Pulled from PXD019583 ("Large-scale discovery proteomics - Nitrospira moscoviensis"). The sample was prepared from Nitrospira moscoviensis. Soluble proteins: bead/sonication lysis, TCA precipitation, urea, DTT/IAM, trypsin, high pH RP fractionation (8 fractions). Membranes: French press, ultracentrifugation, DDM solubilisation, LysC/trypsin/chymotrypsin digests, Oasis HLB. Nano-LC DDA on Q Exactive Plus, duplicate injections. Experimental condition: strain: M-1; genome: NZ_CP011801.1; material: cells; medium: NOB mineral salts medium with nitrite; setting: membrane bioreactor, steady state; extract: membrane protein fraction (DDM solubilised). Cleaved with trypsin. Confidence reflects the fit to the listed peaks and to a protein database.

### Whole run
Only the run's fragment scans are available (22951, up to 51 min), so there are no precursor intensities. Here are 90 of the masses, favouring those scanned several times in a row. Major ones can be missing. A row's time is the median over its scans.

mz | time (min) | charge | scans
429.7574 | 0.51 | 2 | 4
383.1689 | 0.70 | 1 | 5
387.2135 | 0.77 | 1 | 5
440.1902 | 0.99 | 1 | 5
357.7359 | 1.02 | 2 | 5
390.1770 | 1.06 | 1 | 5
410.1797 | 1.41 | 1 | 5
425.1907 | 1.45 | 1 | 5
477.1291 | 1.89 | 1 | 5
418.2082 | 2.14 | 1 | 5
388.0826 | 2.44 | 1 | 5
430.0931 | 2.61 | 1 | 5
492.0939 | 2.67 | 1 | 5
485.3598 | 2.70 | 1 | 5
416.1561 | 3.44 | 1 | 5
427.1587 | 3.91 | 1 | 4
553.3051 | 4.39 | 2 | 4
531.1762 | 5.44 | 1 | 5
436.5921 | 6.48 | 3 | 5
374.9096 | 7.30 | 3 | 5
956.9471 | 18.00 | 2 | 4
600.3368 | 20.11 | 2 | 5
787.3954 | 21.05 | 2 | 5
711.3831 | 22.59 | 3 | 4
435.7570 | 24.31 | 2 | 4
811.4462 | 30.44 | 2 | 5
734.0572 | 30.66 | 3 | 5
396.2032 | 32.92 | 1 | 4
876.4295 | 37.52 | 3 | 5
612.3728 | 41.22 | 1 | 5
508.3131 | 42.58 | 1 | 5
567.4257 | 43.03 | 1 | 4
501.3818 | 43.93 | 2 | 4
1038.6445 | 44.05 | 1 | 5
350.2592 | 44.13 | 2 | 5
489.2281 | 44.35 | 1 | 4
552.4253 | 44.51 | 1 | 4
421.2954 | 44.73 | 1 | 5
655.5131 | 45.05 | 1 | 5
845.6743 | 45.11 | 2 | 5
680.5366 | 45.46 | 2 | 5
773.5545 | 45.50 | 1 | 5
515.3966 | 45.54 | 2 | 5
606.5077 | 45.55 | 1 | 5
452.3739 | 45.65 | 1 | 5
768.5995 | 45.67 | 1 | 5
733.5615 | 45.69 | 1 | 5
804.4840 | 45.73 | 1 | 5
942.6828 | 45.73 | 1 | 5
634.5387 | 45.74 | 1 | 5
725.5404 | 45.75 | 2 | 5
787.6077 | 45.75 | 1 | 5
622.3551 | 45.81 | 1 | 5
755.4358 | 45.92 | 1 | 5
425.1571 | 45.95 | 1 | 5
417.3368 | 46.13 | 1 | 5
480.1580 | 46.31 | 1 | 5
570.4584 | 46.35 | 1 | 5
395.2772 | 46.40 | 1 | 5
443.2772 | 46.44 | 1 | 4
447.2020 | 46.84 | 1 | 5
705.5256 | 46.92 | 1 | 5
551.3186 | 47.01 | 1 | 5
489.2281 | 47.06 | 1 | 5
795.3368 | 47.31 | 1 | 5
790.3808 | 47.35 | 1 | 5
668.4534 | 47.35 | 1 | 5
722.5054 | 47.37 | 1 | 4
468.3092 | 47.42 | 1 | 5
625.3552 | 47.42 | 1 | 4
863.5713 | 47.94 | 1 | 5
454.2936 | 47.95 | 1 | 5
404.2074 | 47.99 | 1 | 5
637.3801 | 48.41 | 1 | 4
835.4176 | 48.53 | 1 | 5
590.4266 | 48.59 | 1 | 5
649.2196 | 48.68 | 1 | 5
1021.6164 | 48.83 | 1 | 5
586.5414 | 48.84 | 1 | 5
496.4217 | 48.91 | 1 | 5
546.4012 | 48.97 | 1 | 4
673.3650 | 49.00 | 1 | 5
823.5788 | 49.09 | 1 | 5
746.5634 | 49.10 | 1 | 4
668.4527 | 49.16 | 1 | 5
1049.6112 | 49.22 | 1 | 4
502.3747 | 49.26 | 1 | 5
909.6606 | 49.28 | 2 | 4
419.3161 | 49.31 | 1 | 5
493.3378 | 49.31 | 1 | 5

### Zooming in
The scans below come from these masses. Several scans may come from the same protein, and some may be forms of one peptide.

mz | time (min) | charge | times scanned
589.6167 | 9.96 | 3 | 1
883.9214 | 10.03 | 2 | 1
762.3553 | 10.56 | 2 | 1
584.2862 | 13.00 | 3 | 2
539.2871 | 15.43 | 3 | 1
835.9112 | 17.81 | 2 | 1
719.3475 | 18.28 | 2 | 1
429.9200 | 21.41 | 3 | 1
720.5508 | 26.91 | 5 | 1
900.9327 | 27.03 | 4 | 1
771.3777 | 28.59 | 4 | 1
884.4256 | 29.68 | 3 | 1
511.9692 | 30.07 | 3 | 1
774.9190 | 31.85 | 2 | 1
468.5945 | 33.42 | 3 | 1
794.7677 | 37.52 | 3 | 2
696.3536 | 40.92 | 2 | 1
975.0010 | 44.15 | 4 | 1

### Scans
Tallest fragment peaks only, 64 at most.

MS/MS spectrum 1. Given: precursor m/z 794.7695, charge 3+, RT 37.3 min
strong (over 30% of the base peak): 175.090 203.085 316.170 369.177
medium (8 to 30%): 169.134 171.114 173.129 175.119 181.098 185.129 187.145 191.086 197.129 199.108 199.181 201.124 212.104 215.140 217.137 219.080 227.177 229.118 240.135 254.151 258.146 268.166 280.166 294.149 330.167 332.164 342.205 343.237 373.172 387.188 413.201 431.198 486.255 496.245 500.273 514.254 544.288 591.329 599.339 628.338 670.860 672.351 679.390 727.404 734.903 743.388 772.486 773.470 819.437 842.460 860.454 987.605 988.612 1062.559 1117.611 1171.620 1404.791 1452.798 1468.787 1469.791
First choice: MAIIDITGVPTVDTLVAQHLM[+15.9949]K
Reliability: fairly confident, 90%
Also possible: none close
Protein: Putative RsbT co-antagonist protein rsbRA (NITMOv2_2687, A0A0K2GE18)
Peak labels:
b2 203.085
b3 316.170
a2 175.090
y13-CH4SO 1404.791
y13 iso1 1469.791
internal DITG 387.188
y13 1468.787
y6 743.388
internal IID 342.205
y10 1171.620
y20^3+ 727.404
y13^2+ 734.903
y7 842.460
internal GVP 254.151
y2 294.149
y3-CH4SO 343.237
internal TGV 258.146
internal TGV-H2O 240.135
internal DIT 330.167
internal PTVDT 514.254
y5 672.351
y6-CH4SO 679.390
y21-NH3^2+ 1117.611

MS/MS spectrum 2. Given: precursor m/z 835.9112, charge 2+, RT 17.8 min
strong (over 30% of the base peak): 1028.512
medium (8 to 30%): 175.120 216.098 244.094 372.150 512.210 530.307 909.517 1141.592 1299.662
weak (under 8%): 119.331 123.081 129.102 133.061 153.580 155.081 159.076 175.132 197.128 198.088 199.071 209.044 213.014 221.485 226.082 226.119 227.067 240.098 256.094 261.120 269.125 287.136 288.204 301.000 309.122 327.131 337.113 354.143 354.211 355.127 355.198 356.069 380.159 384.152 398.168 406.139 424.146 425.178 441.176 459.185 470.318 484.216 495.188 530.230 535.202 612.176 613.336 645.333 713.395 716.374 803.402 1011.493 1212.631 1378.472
First choice: DQQSALPQSADNQLR
Reliability: confident, 99%
Also possible: none close
Protein: Lipoprotein (NITMOv2_1165, A0A0K2G9E7)
Peak labels:
y9 1028.512
b2 244.094
y4 530.307
y12 1299.662
y10 1141.592
y1 175.120
b5-H2O 512.210
b3 372.150
a2 216.098
y11 1212.631
y7 803.402
internal PQ 226.119
internal QSA-H2O 269.125
b4-H2O 441.176
internal QSA 287.136
b3-NH3 355.127
b2-NH3 227.067
y5 645.333
y9-NH3 1011.493
b5 530.230
b2-H2O 226.082
y6 716.374
b3-H2O 354.143
b4 459.185
y2 288.204
internal SA 159.076

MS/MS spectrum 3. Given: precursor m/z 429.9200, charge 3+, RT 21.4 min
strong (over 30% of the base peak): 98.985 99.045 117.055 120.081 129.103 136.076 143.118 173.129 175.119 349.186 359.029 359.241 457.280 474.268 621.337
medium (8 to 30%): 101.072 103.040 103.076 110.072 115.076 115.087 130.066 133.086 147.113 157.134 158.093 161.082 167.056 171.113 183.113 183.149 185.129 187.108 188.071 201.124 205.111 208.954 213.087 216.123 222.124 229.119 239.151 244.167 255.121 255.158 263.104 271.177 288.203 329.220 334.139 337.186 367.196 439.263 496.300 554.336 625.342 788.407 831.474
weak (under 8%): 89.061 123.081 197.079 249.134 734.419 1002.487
First choice: SLKQPLFDAIR
Reliability: confident, 99%
Also possible: none close
Protein: Putative RsbT co-antagonist protein rsbRA (NITMOv2_2687, A0A0K2GE18)
Peak labels:
F immonium 120.081
y5 621.337
y3 359.241
a2 173.129
y1 175.119
b4 457.280
y4 474.268
b2 201.124
b4-H2O 439.263
y7 831.474
y2-NH3 271.177
y2 288.203
b3 329.220
internal FDA 334.139
Q immonium 101.072
b5 554.336
b2-H2O 183.113
y1-NH3 158.093
y6 734.419

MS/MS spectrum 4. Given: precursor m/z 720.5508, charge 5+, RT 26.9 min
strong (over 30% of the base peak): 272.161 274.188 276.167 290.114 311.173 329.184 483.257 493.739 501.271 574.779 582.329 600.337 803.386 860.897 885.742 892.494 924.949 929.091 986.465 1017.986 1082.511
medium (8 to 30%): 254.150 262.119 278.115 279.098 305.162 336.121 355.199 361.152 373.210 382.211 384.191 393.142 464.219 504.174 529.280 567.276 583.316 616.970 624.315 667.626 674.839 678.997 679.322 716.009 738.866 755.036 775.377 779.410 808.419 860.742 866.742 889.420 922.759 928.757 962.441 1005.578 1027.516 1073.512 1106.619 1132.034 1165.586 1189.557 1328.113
First choice: TAVTQVLTEGGYDVEWKDEQTVHTGYREETR via the M+1 peak
Reliability: confident, 99%
Also possible: none close
Protein: Lipoprotein (NITMOv2_1165, A0A0K2G9E7)
Peak labels:
y2 276.167
y14^2+ 860.897
y16^2+ 1017.986
y15^2+ 924.949
internal VTQ 329.184
y22^3+ 885.742
b3 272.161
b6 600.337
y13^2+ 803.386
y17^2+ 1082.511
b5 501.271
b5-H2O 483.257
y23^3+ iso1 929.091
b6-H2O 582.329
y9^2+ 574.779
internal VTQ-H2O 311.173
internal GGYD 393.142
b4 373.210
y12^2+ 738.866
y18^2+ 1132.034
y19^2+ 1189.557
y24^3+ 962.441
b4-H2O 355.199
y11^2+ 674.839
b6-NH3 583.316
y16^3+ 678.997
y18^3+ 755.036
y22^2+ 1328.113
y23^3+ 928.757
internal GYD 336.121
y10^2+ 624.315
internal YD 279.098
y17-H2O^2+ 1073.512
b3-H2O 254.150
internal GGY 278.115
y15^3+ 616.970
y21^3+ 866.742

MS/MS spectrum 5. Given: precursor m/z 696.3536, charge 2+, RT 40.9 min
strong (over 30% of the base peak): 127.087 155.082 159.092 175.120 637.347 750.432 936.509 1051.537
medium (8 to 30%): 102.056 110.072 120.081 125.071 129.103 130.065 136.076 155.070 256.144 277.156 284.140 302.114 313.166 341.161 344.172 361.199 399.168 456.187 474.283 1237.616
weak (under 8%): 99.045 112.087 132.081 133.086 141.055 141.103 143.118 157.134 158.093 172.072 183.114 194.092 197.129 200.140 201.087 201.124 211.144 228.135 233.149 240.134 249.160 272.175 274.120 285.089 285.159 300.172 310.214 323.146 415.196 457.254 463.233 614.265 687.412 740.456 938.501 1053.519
First choice: GPWDWLYLWR
Reliability: confident, 99%
Also possible: none close
Protein: Lipoprotein (NITMOv2_1165, A0A0K2G9E7)
Peak labels:
a2 127.087
W immonium 159.092
b2 155.082
y6 936.509
y7 1051.537
y1 175.120
y4 637.347
y5 750.432
y8 1237.616
Y immonium 136.076
internal PWD 399.168
y2 361.199
b4 456.187
internal PW-CO 256.144
y3 474.283
y2-NH3 344.172
internal PW 284.140
b3 341.161
internal WD 302.114
a3 313.166
internal LY 277.156
internal WL 300.172
internal WL-CO 272.175
internal DWL 415.196
internal LY-CO 249.160
internal WLY 463.233
y3-NH3 457.254
y1-NH3 158.093
R-NH3 immonium 112.087
internal WD-CO 274.120

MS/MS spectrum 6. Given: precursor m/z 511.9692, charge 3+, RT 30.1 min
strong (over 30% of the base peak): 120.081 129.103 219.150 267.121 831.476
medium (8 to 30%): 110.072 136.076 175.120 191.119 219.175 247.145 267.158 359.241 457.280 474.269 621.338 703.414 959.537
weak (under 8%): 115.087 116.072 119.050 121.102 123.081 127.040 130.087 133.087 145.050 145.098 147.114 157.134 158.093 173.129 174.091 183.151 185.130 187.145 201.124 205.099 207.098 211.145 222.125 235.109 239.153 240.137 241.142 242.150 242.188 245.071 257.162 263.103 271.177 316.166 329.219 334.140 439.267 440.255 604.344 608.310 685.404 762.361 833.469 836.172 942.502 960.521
Against scan 3, the neutral mass is about 246.15 Da heavier. Recurring here: scan 3's y1, y3, y4, y5 and y7. Shifted by that mass: scan 3's b4 to 703.414 (b6 here).
First choice: VFSLKQPLFDAIR
Reliability: confident, 99%
Also possible: none close
Protein: Putative RsbT co-antagonist protein rsbRA (NITMOv2_2687, A0A0K2GE18)
Peak labels:
F immonium 120.081
y7 831.476
a2 219.150
y5 621.338
y3 359.241
y1 175.120
y4 474.269
b8^2+ 457.280
b2 247.145
y8 959.537
b6 703.414
internal SL-CO 173.129
internal LK 242.188
y8-NH3 942.502
internal FS 235.109
internal PL-CO 183.151
internal KQ 257.162
internal FDA 334.140
internal SL 201.124
internal AI 185.130
internal FD 263.103
y2-NH3 271.177
internal SLK 329.219
b6-H2O 685.404
internal PL 211.145
b3-H2O 316.166
y1-NH3 158.093
internal AI-CO 157.134

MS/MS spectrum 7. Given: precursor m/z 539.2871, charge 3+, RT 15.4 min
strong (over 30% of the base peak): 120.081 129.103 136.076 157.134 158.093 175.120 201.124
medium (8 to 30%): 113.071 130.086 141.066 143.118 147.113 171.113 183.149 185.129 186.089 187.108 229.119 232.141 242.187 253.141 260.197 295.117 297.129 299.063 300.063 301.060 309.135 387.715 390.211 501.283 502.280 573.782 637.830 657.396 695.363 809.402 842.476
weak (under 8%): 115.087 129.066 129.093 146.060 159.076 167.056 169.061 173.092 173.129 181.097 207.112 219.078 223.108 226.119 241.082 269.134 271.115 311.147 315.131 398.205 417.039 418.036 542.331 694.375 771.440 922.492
First choice: DLLKEQDLRDQSR
Reliability: confident, 99%
Also possible: none close
Protein: Putative RsbT co-antagonist protein rsbRA (NITMOv2_2687, A0A0K2GE18)
Peak labels:
y1 175.120
a2 201.124
y1-NH3 158.093
y6^2+ 387.715
y10^2+ 637.830
b2 229.119
y9^2+ 573.782
y3 390.211
y11^2+ 694.375

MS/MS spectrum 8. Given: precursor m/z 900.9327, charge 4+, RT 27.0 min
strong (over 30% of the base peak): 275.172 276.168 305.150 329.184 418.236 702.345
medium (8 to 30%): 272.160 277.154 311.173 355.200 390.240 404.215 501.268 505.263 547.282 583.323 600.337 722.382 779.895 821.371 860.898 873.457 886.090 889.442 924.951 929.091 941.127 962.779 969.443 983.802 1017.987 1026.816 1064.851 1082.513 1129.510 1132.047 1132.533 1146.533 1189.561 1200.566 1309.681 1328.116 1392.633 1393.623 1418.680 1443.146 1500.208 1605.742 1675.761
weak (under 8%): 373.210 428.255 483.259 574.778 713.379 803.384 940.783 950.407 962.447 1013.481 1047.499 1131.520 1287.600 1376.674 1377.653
First choice: TAVTQVLTEGGYDVEWKDEQTVHTGYREETR via the M+3 peak
Reliability: confident, 99%
Also possible: none close
Protein: Lipoprotein (NITMOv2_1165, A0A0K2G9E7)
Peak labels:
y2 276.168
internal VTQ 329.184
b3 272.160
y9-NH3 iso1 1132.533
y14^2+ 860.898
y16^2+ 1017.987
y24^3+ iso1 962.779
y15^2+ 924.951
y23^2+ 1392.633
y22^2+ 1328.116
y17^2+ 1082.513
b6 600.337
y24^2+ 1443.146
b4-H2O 355.200
internal VTQ-H2O 311.173
y18^2+ 1132.047
y19^2+ 1189.561
b5 501.268
b4 373.210
internal VTQV 428.255
y13^2+ 803.384
y9^2+ 574.778
y9-NH3 1131.520
b5-H2O 483.259
y24^3+ 962.447

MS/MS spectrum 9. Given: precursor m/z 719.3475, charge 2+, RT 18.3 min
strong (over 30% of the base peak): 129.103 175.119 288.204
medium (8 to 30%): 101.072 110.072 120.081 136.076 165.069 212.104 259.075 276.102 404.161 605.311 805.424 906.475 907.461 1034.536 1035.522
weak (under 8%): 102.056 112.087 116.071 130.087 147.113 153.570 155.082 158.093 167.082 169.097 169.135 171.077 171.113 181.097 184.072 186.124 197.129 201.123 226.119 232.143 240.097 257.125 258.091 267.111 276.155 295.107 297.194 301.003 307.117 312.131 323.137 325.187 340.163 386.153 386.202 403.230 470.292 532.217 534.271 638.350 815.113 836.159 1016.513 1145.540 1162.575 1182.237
First choice: M[+15.9949]QQQTSIAMDIR
Reliability: confident, 99%
Also possible: none close
Protein: Putative RsbT co-antagonist protein rsbRA (NITMOv2_2687, A0A0K2GE18)
Peak labels:
y2 288.204
y1 175.119
b2 276.102
y8 906.475
y5 605.311
y7 805.424
y9 1034.536
b3 404.161
b2-CH4SO 212.104
Q immonium 101.072
b2-NH3 259.075
b3-CH4SO 340.163
y3 403.230
b4 532.217
y9-H2O 1016.513
R-NH3 immonium 112.087
b2-H2O 258.091
internal QQ 257.125
y3-NH3 386.202
b3-H2O 386.153
y4 534.271
internal SI 201.123
y1-NH3 158.093

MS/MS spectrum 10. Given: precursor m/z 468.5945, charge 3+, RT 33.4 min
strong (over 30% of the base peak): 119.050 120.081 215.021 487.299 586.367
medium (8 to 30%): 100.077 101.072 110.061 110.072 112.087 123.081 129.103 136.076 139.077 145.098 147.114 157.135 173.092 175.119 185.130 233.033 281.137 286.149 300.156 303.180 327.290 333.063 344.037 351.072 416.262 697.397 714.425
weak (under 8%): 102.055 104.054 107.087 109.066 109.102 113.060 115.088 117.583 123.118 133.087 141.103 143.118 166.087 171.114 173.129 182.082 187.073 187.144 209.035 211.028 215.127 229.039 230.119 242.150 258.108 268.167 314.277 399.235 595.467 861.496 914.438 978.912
First choice: ATLADAFQVALQR
Reliability: confident, 99%
Also possible: none close
Protein: Putative RsbT co-antagonist protein rsbRA (NITMOv2_2687, A0A0K2GE18)
Peak labels:
F immonium 120.081
y5 586.367
y4 487.299
Q immonium 101.072
y1 175.119
y3 416.262
a2 145.098
y6 714.425
y2-NH3 286.149
b2 173.092
internal LAD 300.156
y2 303.180
y6-NH3 697.397
R-NH3 immonium 112.087
internal ADA 258.108
y3-NH3 399.235
y7 861.496
b3-H2O 268.167

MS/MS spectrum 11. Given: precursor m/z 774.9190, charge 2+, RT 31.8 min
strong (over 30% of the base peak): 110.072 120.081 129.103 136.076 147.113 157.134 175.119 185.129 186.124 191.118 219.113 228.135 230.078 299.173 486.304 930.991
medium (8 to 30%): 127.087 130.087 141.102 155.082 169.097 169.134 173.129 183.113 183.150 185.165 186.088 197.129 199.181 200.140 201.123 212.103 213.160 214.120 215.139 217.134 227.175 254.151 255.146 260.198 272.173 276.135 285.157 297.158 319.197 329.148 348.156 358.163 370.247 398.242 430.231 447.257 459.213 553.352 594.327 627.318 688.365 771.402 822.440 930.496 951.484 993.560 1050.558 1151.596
First choice: ALNVTVEEVFQATK
Reliability: confident, 99%
Also possible: none close
Protein: RNA polymerase, sigma-54 (Sigma N) factor (rpoN, A0A0K2G9L8)
Peak labels:
y1-H2O 129.103
F immonium 120.081
b3 299.173
a2 157.134
b2 185.129
y1 147.113
y10 1151.596
y1-NH3 130.087
y8 951.484
b4 398.242
y3 319.197
y5 594.327
y4 447.257
a4 370.247
y4-NH3 430.231
internal TVEE 459.213
y9 1050.558
internal VEE 358.163
y7 822.440

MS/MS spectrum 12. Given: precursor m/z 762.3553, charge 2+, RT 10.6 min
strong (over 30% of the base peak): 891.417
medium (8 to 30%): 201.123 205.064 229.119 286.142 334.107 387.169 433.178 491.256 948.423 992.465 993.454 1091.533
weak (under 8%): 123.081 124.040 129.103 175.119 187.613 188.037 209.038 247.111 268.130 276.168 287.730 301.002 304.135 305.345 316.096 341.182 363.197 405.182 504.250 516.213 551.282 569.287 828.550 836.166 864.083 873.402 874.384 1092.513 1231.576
First choice: VEGM[+15.9949]VTPSTDQSTR
Reliability: confident, 99%
Also possible: none close
Protein: Lipoprotein (NITMOv2_1165, A0A0K2G9E7)
Peak labels:
y8 891.417
y9 992.465
b3 286.142
internal GM[+15.9949] 205.064
a2 201.123
y10 1091.533
b4 433.178
y4 491.256
internal EGM[+15.9949] 334.107
b2 229.119
internal GM[+15.9949]V 304.135
internal EGM[+15.9949]-H2O 316.096
a4 405.182
y1 175.119
internal M[+15.9949]V 247.111
y8-H2O 873.402
y8-NH3 874.384
y3 363.197
b3-H2O 268.130
y2 276.168

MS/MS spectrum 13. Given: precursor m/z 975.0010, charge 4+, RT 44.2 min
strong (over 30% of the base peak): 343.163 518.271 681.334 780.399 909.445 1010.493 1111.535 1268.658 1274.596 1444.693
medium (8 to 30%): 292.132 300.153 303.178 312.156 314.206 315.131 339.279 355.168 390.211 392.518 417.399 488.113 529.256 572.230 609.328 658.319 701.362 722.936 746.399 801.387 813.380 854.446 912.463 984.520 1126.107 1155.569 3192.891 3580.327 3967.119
First choice: GAEDAQQLVKDLWDLTVLLDNLGLYTTEVYQQSR via the M+2 peak
Reliability: tentative, 50%
Also possible: GAEDAQQLVKDLWDLTVLLDN[+0.9840]LGLYTTEVYQQSR via the M+1 peak, doubtful, 35%
Protein: Putative RsbT co-antagonist protein rsbRA (NITMOv2_2687, A0A0K2GE18)
Peak labels (top candidate):
y5 681.334
y6 780.399
y10 1274.596
y9 1111.535
y8 1010.493
y4 518.271
y12 1444.693
y7 909.445
internal LDN 343.163
b12 1268.658
y3 390.211
b8 813.380
internal DAQ 315.131
b11 1155.569
internal LTV 314.206
b6 572.230
internal YQ 292.132

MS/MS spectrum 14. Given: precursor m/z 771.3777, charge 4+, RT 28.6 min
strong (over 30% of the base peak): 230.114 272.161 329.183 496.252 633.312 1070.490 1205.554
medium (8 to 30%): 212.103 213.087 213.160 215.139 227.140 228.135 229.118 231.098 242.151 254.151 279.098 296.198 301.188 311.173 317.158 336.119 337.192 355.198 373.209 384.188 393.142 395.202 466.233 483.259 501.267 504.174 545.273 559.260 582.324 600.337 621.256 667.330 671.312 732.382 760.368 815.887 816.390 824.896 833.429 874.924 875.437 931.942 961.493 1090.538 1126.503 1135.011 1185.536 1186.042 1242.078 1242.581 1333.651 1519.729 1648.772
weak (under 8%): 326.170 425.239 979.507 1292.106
First choice: TAVTQVLTEGGYDVEWKDEQTVHTGYR
Reliability: confident, 99%
Also possible: none close
Protein: Lipoprotein (NITMOv2_1165, A0A0K2G9E7)
Peak labels:
internal TQ 230.114
y5 633.312
internal VTQ 329.183
y10 1205.554
b3 272.161
y4 496.252
y18^2+ 1070.490
y11 1333.651
internal VTQ-H2O 311.173
y7 833.429
y3 395.202
y20^2+ iso1 1186.042
y12 1519.729
y9 1090.538
y12^2+ 760.368
b5-H2O 483.259
internal TE 231.098
internal LT 215.139
y6 732.382
internal VL 213.160
internal QV 228.135
b5 501.267
b4-H2O 355.198
y13 1648.772
internal GGYD 393.142
b3-H2O 254.151
b4 373.209
y15^2+ 931.942
y13-H2O^2+ iso1 816.390
y20^2+ 1185.536
y21^2+ iso1 1242.581
internal VE 229.118
y8 961.493
internal TQ-H2O 212.103
b6 600.337
b6-H2O 582.324
y19^2+ 1135.011
y11^2+ 667.330
y13^2+ 824.896
internal YD 279.098
y5^2+ 317.158
y19-NH3^2+ 1126.503
internal TE-H2O 213.087
y13-H2O^2+ 815.887
internal GYD 336.119
y21^2+ 1242.078

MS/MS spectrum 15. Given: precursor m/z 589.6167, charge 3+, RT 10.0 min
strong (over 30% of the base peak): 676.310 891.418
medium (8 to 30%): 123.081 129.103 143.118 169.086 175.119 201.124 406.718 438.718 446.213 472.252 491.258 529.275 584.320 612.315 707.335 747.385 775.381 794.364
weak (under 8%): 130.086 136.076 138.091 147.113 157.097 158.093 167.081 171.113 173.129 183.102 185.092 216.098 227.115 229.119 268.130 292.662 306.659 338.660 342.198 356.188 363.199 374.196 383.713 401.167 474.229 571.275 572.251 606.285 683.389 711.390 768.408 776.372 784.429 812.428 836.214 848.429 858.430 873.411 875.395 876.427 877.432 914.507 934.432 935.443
Compared with scan 12, the neutral mass is about 243.13 Da heavier. The peaks in common include scan 12's y1, y3, y4 and y8. Shifted by that mass: scan 12's b2 to 472.252 (b4 here), b3 to 529.275 (b5 here), b4 to 676.310 (b6 here).
First choice: SRVEGM[+15.9949]VTPSTDQSTR
Reliability: confident, 99%
Also possible: none close
Protein: Lipoprotein (NITMOv2_1165, A0A0K2G9E7)
Peak labels:
y8 891.418
b6 676.310
b5 529.275
y4 491.258
y7 794.364
b8^2+ 438.718
a7 747.385
y1 175.119
b7 775.381
internal VT 201.124
y6 707.335
b6-CH4SO 612.315
y8^2+ 446.213
b4 472.252
y8-H2O 873.411
internal VE 229.119
b6^2+ 338.660
internal PS-CO 157.097
internal PS 185.092
internal VT-CO 173.129
internal QS 216.098
b8-CH4SO 812.428
y5 606.285
b8 876.427
y3 363.199
y4-NH3 474.229
a8 848.429
b2-NH3 227.115
y1-NH3 158.093
internal PSTD 401.167
internal PS-H2O 167.081

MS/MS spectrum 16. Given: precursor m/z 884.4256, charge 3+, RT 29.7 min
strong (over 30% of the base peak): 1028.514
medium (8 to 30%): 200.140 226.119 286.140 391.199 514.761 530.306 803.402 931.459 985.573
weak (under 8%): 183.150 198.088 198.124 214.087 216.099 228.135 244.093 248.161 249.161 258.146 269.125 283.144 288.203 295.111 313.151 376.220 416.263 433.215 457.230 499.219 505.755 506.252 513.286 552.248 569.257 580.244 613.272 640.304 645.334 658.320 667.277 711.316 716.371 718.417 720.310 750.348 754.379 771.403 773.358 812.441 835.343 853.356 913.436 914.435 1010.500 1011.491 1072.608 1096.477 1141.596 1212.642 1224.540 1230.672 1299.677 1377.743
Compared with scan 2, this peptide measures about 980.45 Da heavier. Shared peaks include that scan's y4, y5, y6, y7, y9, y10, y11 and y12. Shifted by that mass: that scan's b2 to 1224.540 (b10 here).
First choice: DGIFM[+15.9949]SWKDQQSALPQSADNQLR
Reliability: confident, 99%
Also possible: none close
Protein: Lipoprotein (NITMOv2_1165, A0A0K2G9E7)
Peak labels:
y9 1028.514
y7 803.402
y4 530.306
y9^2+ 514.761
b3 286.140
internal PQ 226.119
y8 931.459
y6 716.371
y8-NH3 914.435
y10 1141.596
y9-NH3 1011.491
y9-NH3^2+ 506.252
a3 258.146
y5 645.334
y11 1212.642
internal PQ-CO 198.124
internal DQ 244.093
internal PQS 313.151
internal FM[+15.9949] 295.111
b5 580.244
y12 1299.677
internal QS-H2O 198.088
b10 1224.540
y9-H2O 1010.500
y2 288.203
a5 552.248
b12-H2O^2+ 711.316
internal PQSAD 499.219
y9-H2O^2+ 505.755
b9 1096.477
internal QS 216.099
y8-H2O^2+ 457.230
b7-H2O 835.343
b6 667.277
y3 416.263
b7 853.356

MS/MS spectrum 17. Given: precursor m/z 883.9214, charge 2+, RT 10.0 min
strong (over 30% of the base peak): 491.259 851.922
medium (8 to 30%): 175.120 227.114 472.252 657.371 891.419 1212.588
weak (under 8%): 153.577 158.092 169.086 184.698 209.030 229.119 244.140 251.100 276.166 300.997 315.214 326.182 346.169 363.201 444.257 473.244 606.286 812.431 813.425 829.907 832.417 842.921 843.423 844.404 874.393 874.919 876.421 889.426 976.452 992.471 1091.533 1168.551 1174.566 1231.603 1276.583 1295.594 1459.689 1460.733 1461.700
Same neutral mass as scan 15, in a different charge state and at about the same time. The peaks in common include scan 15's b4, b8, y1, y3, y4, y5 and y8.
First choice: SRVEGM[+15.9949]VTPSTDQSTR
Reliability: confident, 99%
Also possible: none close
Protein: Lipoprotein (NITMOv2_1165, A0A0K2G9E7)
Peak labels:
precursor-CH4SO^2+ 851.922
y4 491.259
y8 891.419
b12-CH4SO 1212.588
b2-NH3 227.114
b4 472.252
y1 175.120
y9 992.471
b12 1276.583
b8-CH4SO 812.431
b2 244.140
b8 876.421
y10 1091.533
precursor-H2O^2+ 874.919
a4 444.257
y4-H2O 473.244
y12 1295.594
internal VE 229.119
y11-CH4SO 1174.566
a3 315.214
y8-NH3 874.393
y1-NH3 158.092
b3-NH3 326.182
y3 363.201
y2 276.166
y5 606.286
y3-NH3 346.169

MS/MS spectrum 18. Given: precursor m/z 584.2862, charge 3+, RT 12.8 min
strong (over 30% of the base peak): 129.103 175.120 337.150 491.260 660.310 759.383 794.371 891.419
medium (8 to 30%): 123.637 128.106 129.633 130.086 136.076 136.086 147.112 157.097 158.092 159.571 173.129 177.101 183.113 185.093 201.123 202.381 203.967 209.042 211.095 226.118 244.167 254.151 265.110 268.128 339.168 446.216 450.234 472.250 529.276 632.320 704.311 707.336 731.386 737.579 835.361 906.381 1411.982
Relative to scan 17, this peptide measures about 15.99 Da lighter. Recurring here: that scan's b4, y1, y4 and y8.
First choice: SRVEGMVTPSTDQSTR
Reliability: confident, 99%
Also possible: none close
Protein: Lipoprotein (NITMOv2_1165, A0A0K2G9E7)
Peak labels:
y8 891.419
b6 660.310
y1 175.120
y7 794.371
b7 759.383
y4 491.260
y6 707.336
a7 731.386
y8^2+ 446.216
a6 632.320
b4 472.250
b5 529.276
y1-NH3 158.092

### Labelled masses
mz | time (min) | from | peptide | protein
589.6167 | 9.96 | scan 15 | SRVEGM[+15.9949]VTPSTDQSTR | Lipoprotein (A0A0K2G9E7)
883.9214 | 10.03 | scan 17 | SRVEGM[+15.9949]VTPSTDQSTR | Lipoprotein (A0A0K2G9E7)
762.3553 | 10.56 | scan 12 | VEGM[+15.9949]VTPSTDQSTR | Lipoprotein (A0A0K2G9E7)
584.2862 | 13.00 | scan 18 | SRVEGMVTPSTDQSTR | Lipoprotein (A0A0K2G9E7)
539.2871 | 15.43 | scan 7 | DLLKEQDLRDQSR | Putative RsbT co-antagonist protein rsbRA (A0A0K2GE18)
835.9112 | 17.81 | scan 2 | DQQSALPQSADNQLR | Lipoprotein (A0A0K2G9E7)
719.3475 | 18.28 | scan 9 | M[+15.9949]QQQTSIAMDIR | Putative RsbT co-antagonist protein rsbRA (A0A0K2GE18)
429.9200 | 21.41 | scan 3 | SLKQPLFDAIR | Putative RsbT co-antagonist protein rsbRA (A0A0K2GE18)
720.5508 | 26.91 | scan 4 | TAVTQVLTEGGYDVEWKDEQTVHTGYREETR via the M+1 peak | Lipoprotein (A0A0K2G9E7)
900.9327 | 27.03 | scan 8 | TAVTQVLTEGGYDVEWKDEQTVHTGYREETR via the M+3 peak | Lipoprotein (A0A0K2G9E7)
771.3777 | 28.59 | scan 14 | TAVTQVLTEGGYDVEWKDEQTVHTGYR | Lipoprotein (A0A0K2G9E7)
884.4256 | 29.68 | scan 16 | DGIFM[+15.9949]SWKDQQSALPQSADNQLR | Lipoprotein (A0A0K2G9E7)
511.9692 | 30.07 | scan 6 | VFSLKQPLFDAIR | Putative RsbT co-antagonist protein rsbRA (A0A0K2GE18)
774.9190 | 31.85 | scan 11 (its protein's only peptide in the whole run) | ALNVTVEEVFQATK | rpoN (rests on one peptide)
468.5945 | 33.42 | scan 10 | ATLADAFQVALQR | Putative RsbT co-antagonist protein rsbRA (A0A0K2GE18)
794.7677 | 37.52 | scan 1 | MAIIDITGVPTVDTLVAQHLM[+15.9949]K | Putative RsbT co-antagonist protein rsbRA (A0A0K2GE18)
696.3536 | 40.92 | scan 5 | GPWDWLYLWR | Lipoprotein (A0A0K2G9E7)
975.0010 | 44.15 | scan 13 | GAEDAQQLVKDLWDLTVLLDNLGLYTTEVYQQSR via the M+2 peak (uncertain) | Putative RsbT co-antagonist protein rsbRA (A0A0K2GE18)

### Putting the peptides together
- Scans 1, 3, 6, 7, 9, 10 and 13: 7 peptides of Putative RsbT co-antagonist protein rsbRA (NITMOv2_2687, A0A0K2GE18). These scans cover residues 1-12, 35-47, 96-108, 111-144, 201-222 and 261-273 of its 284 residues.
- Scans 2, 4, 5, 8, 12, 14, 15, 16, 17 and 18: 7 peptides of Lipoprotein (NITMOv2_1165, A0A0K2G9E7). These scans cover residues 42-82, 88-103 and 114-136 of its 145 residues.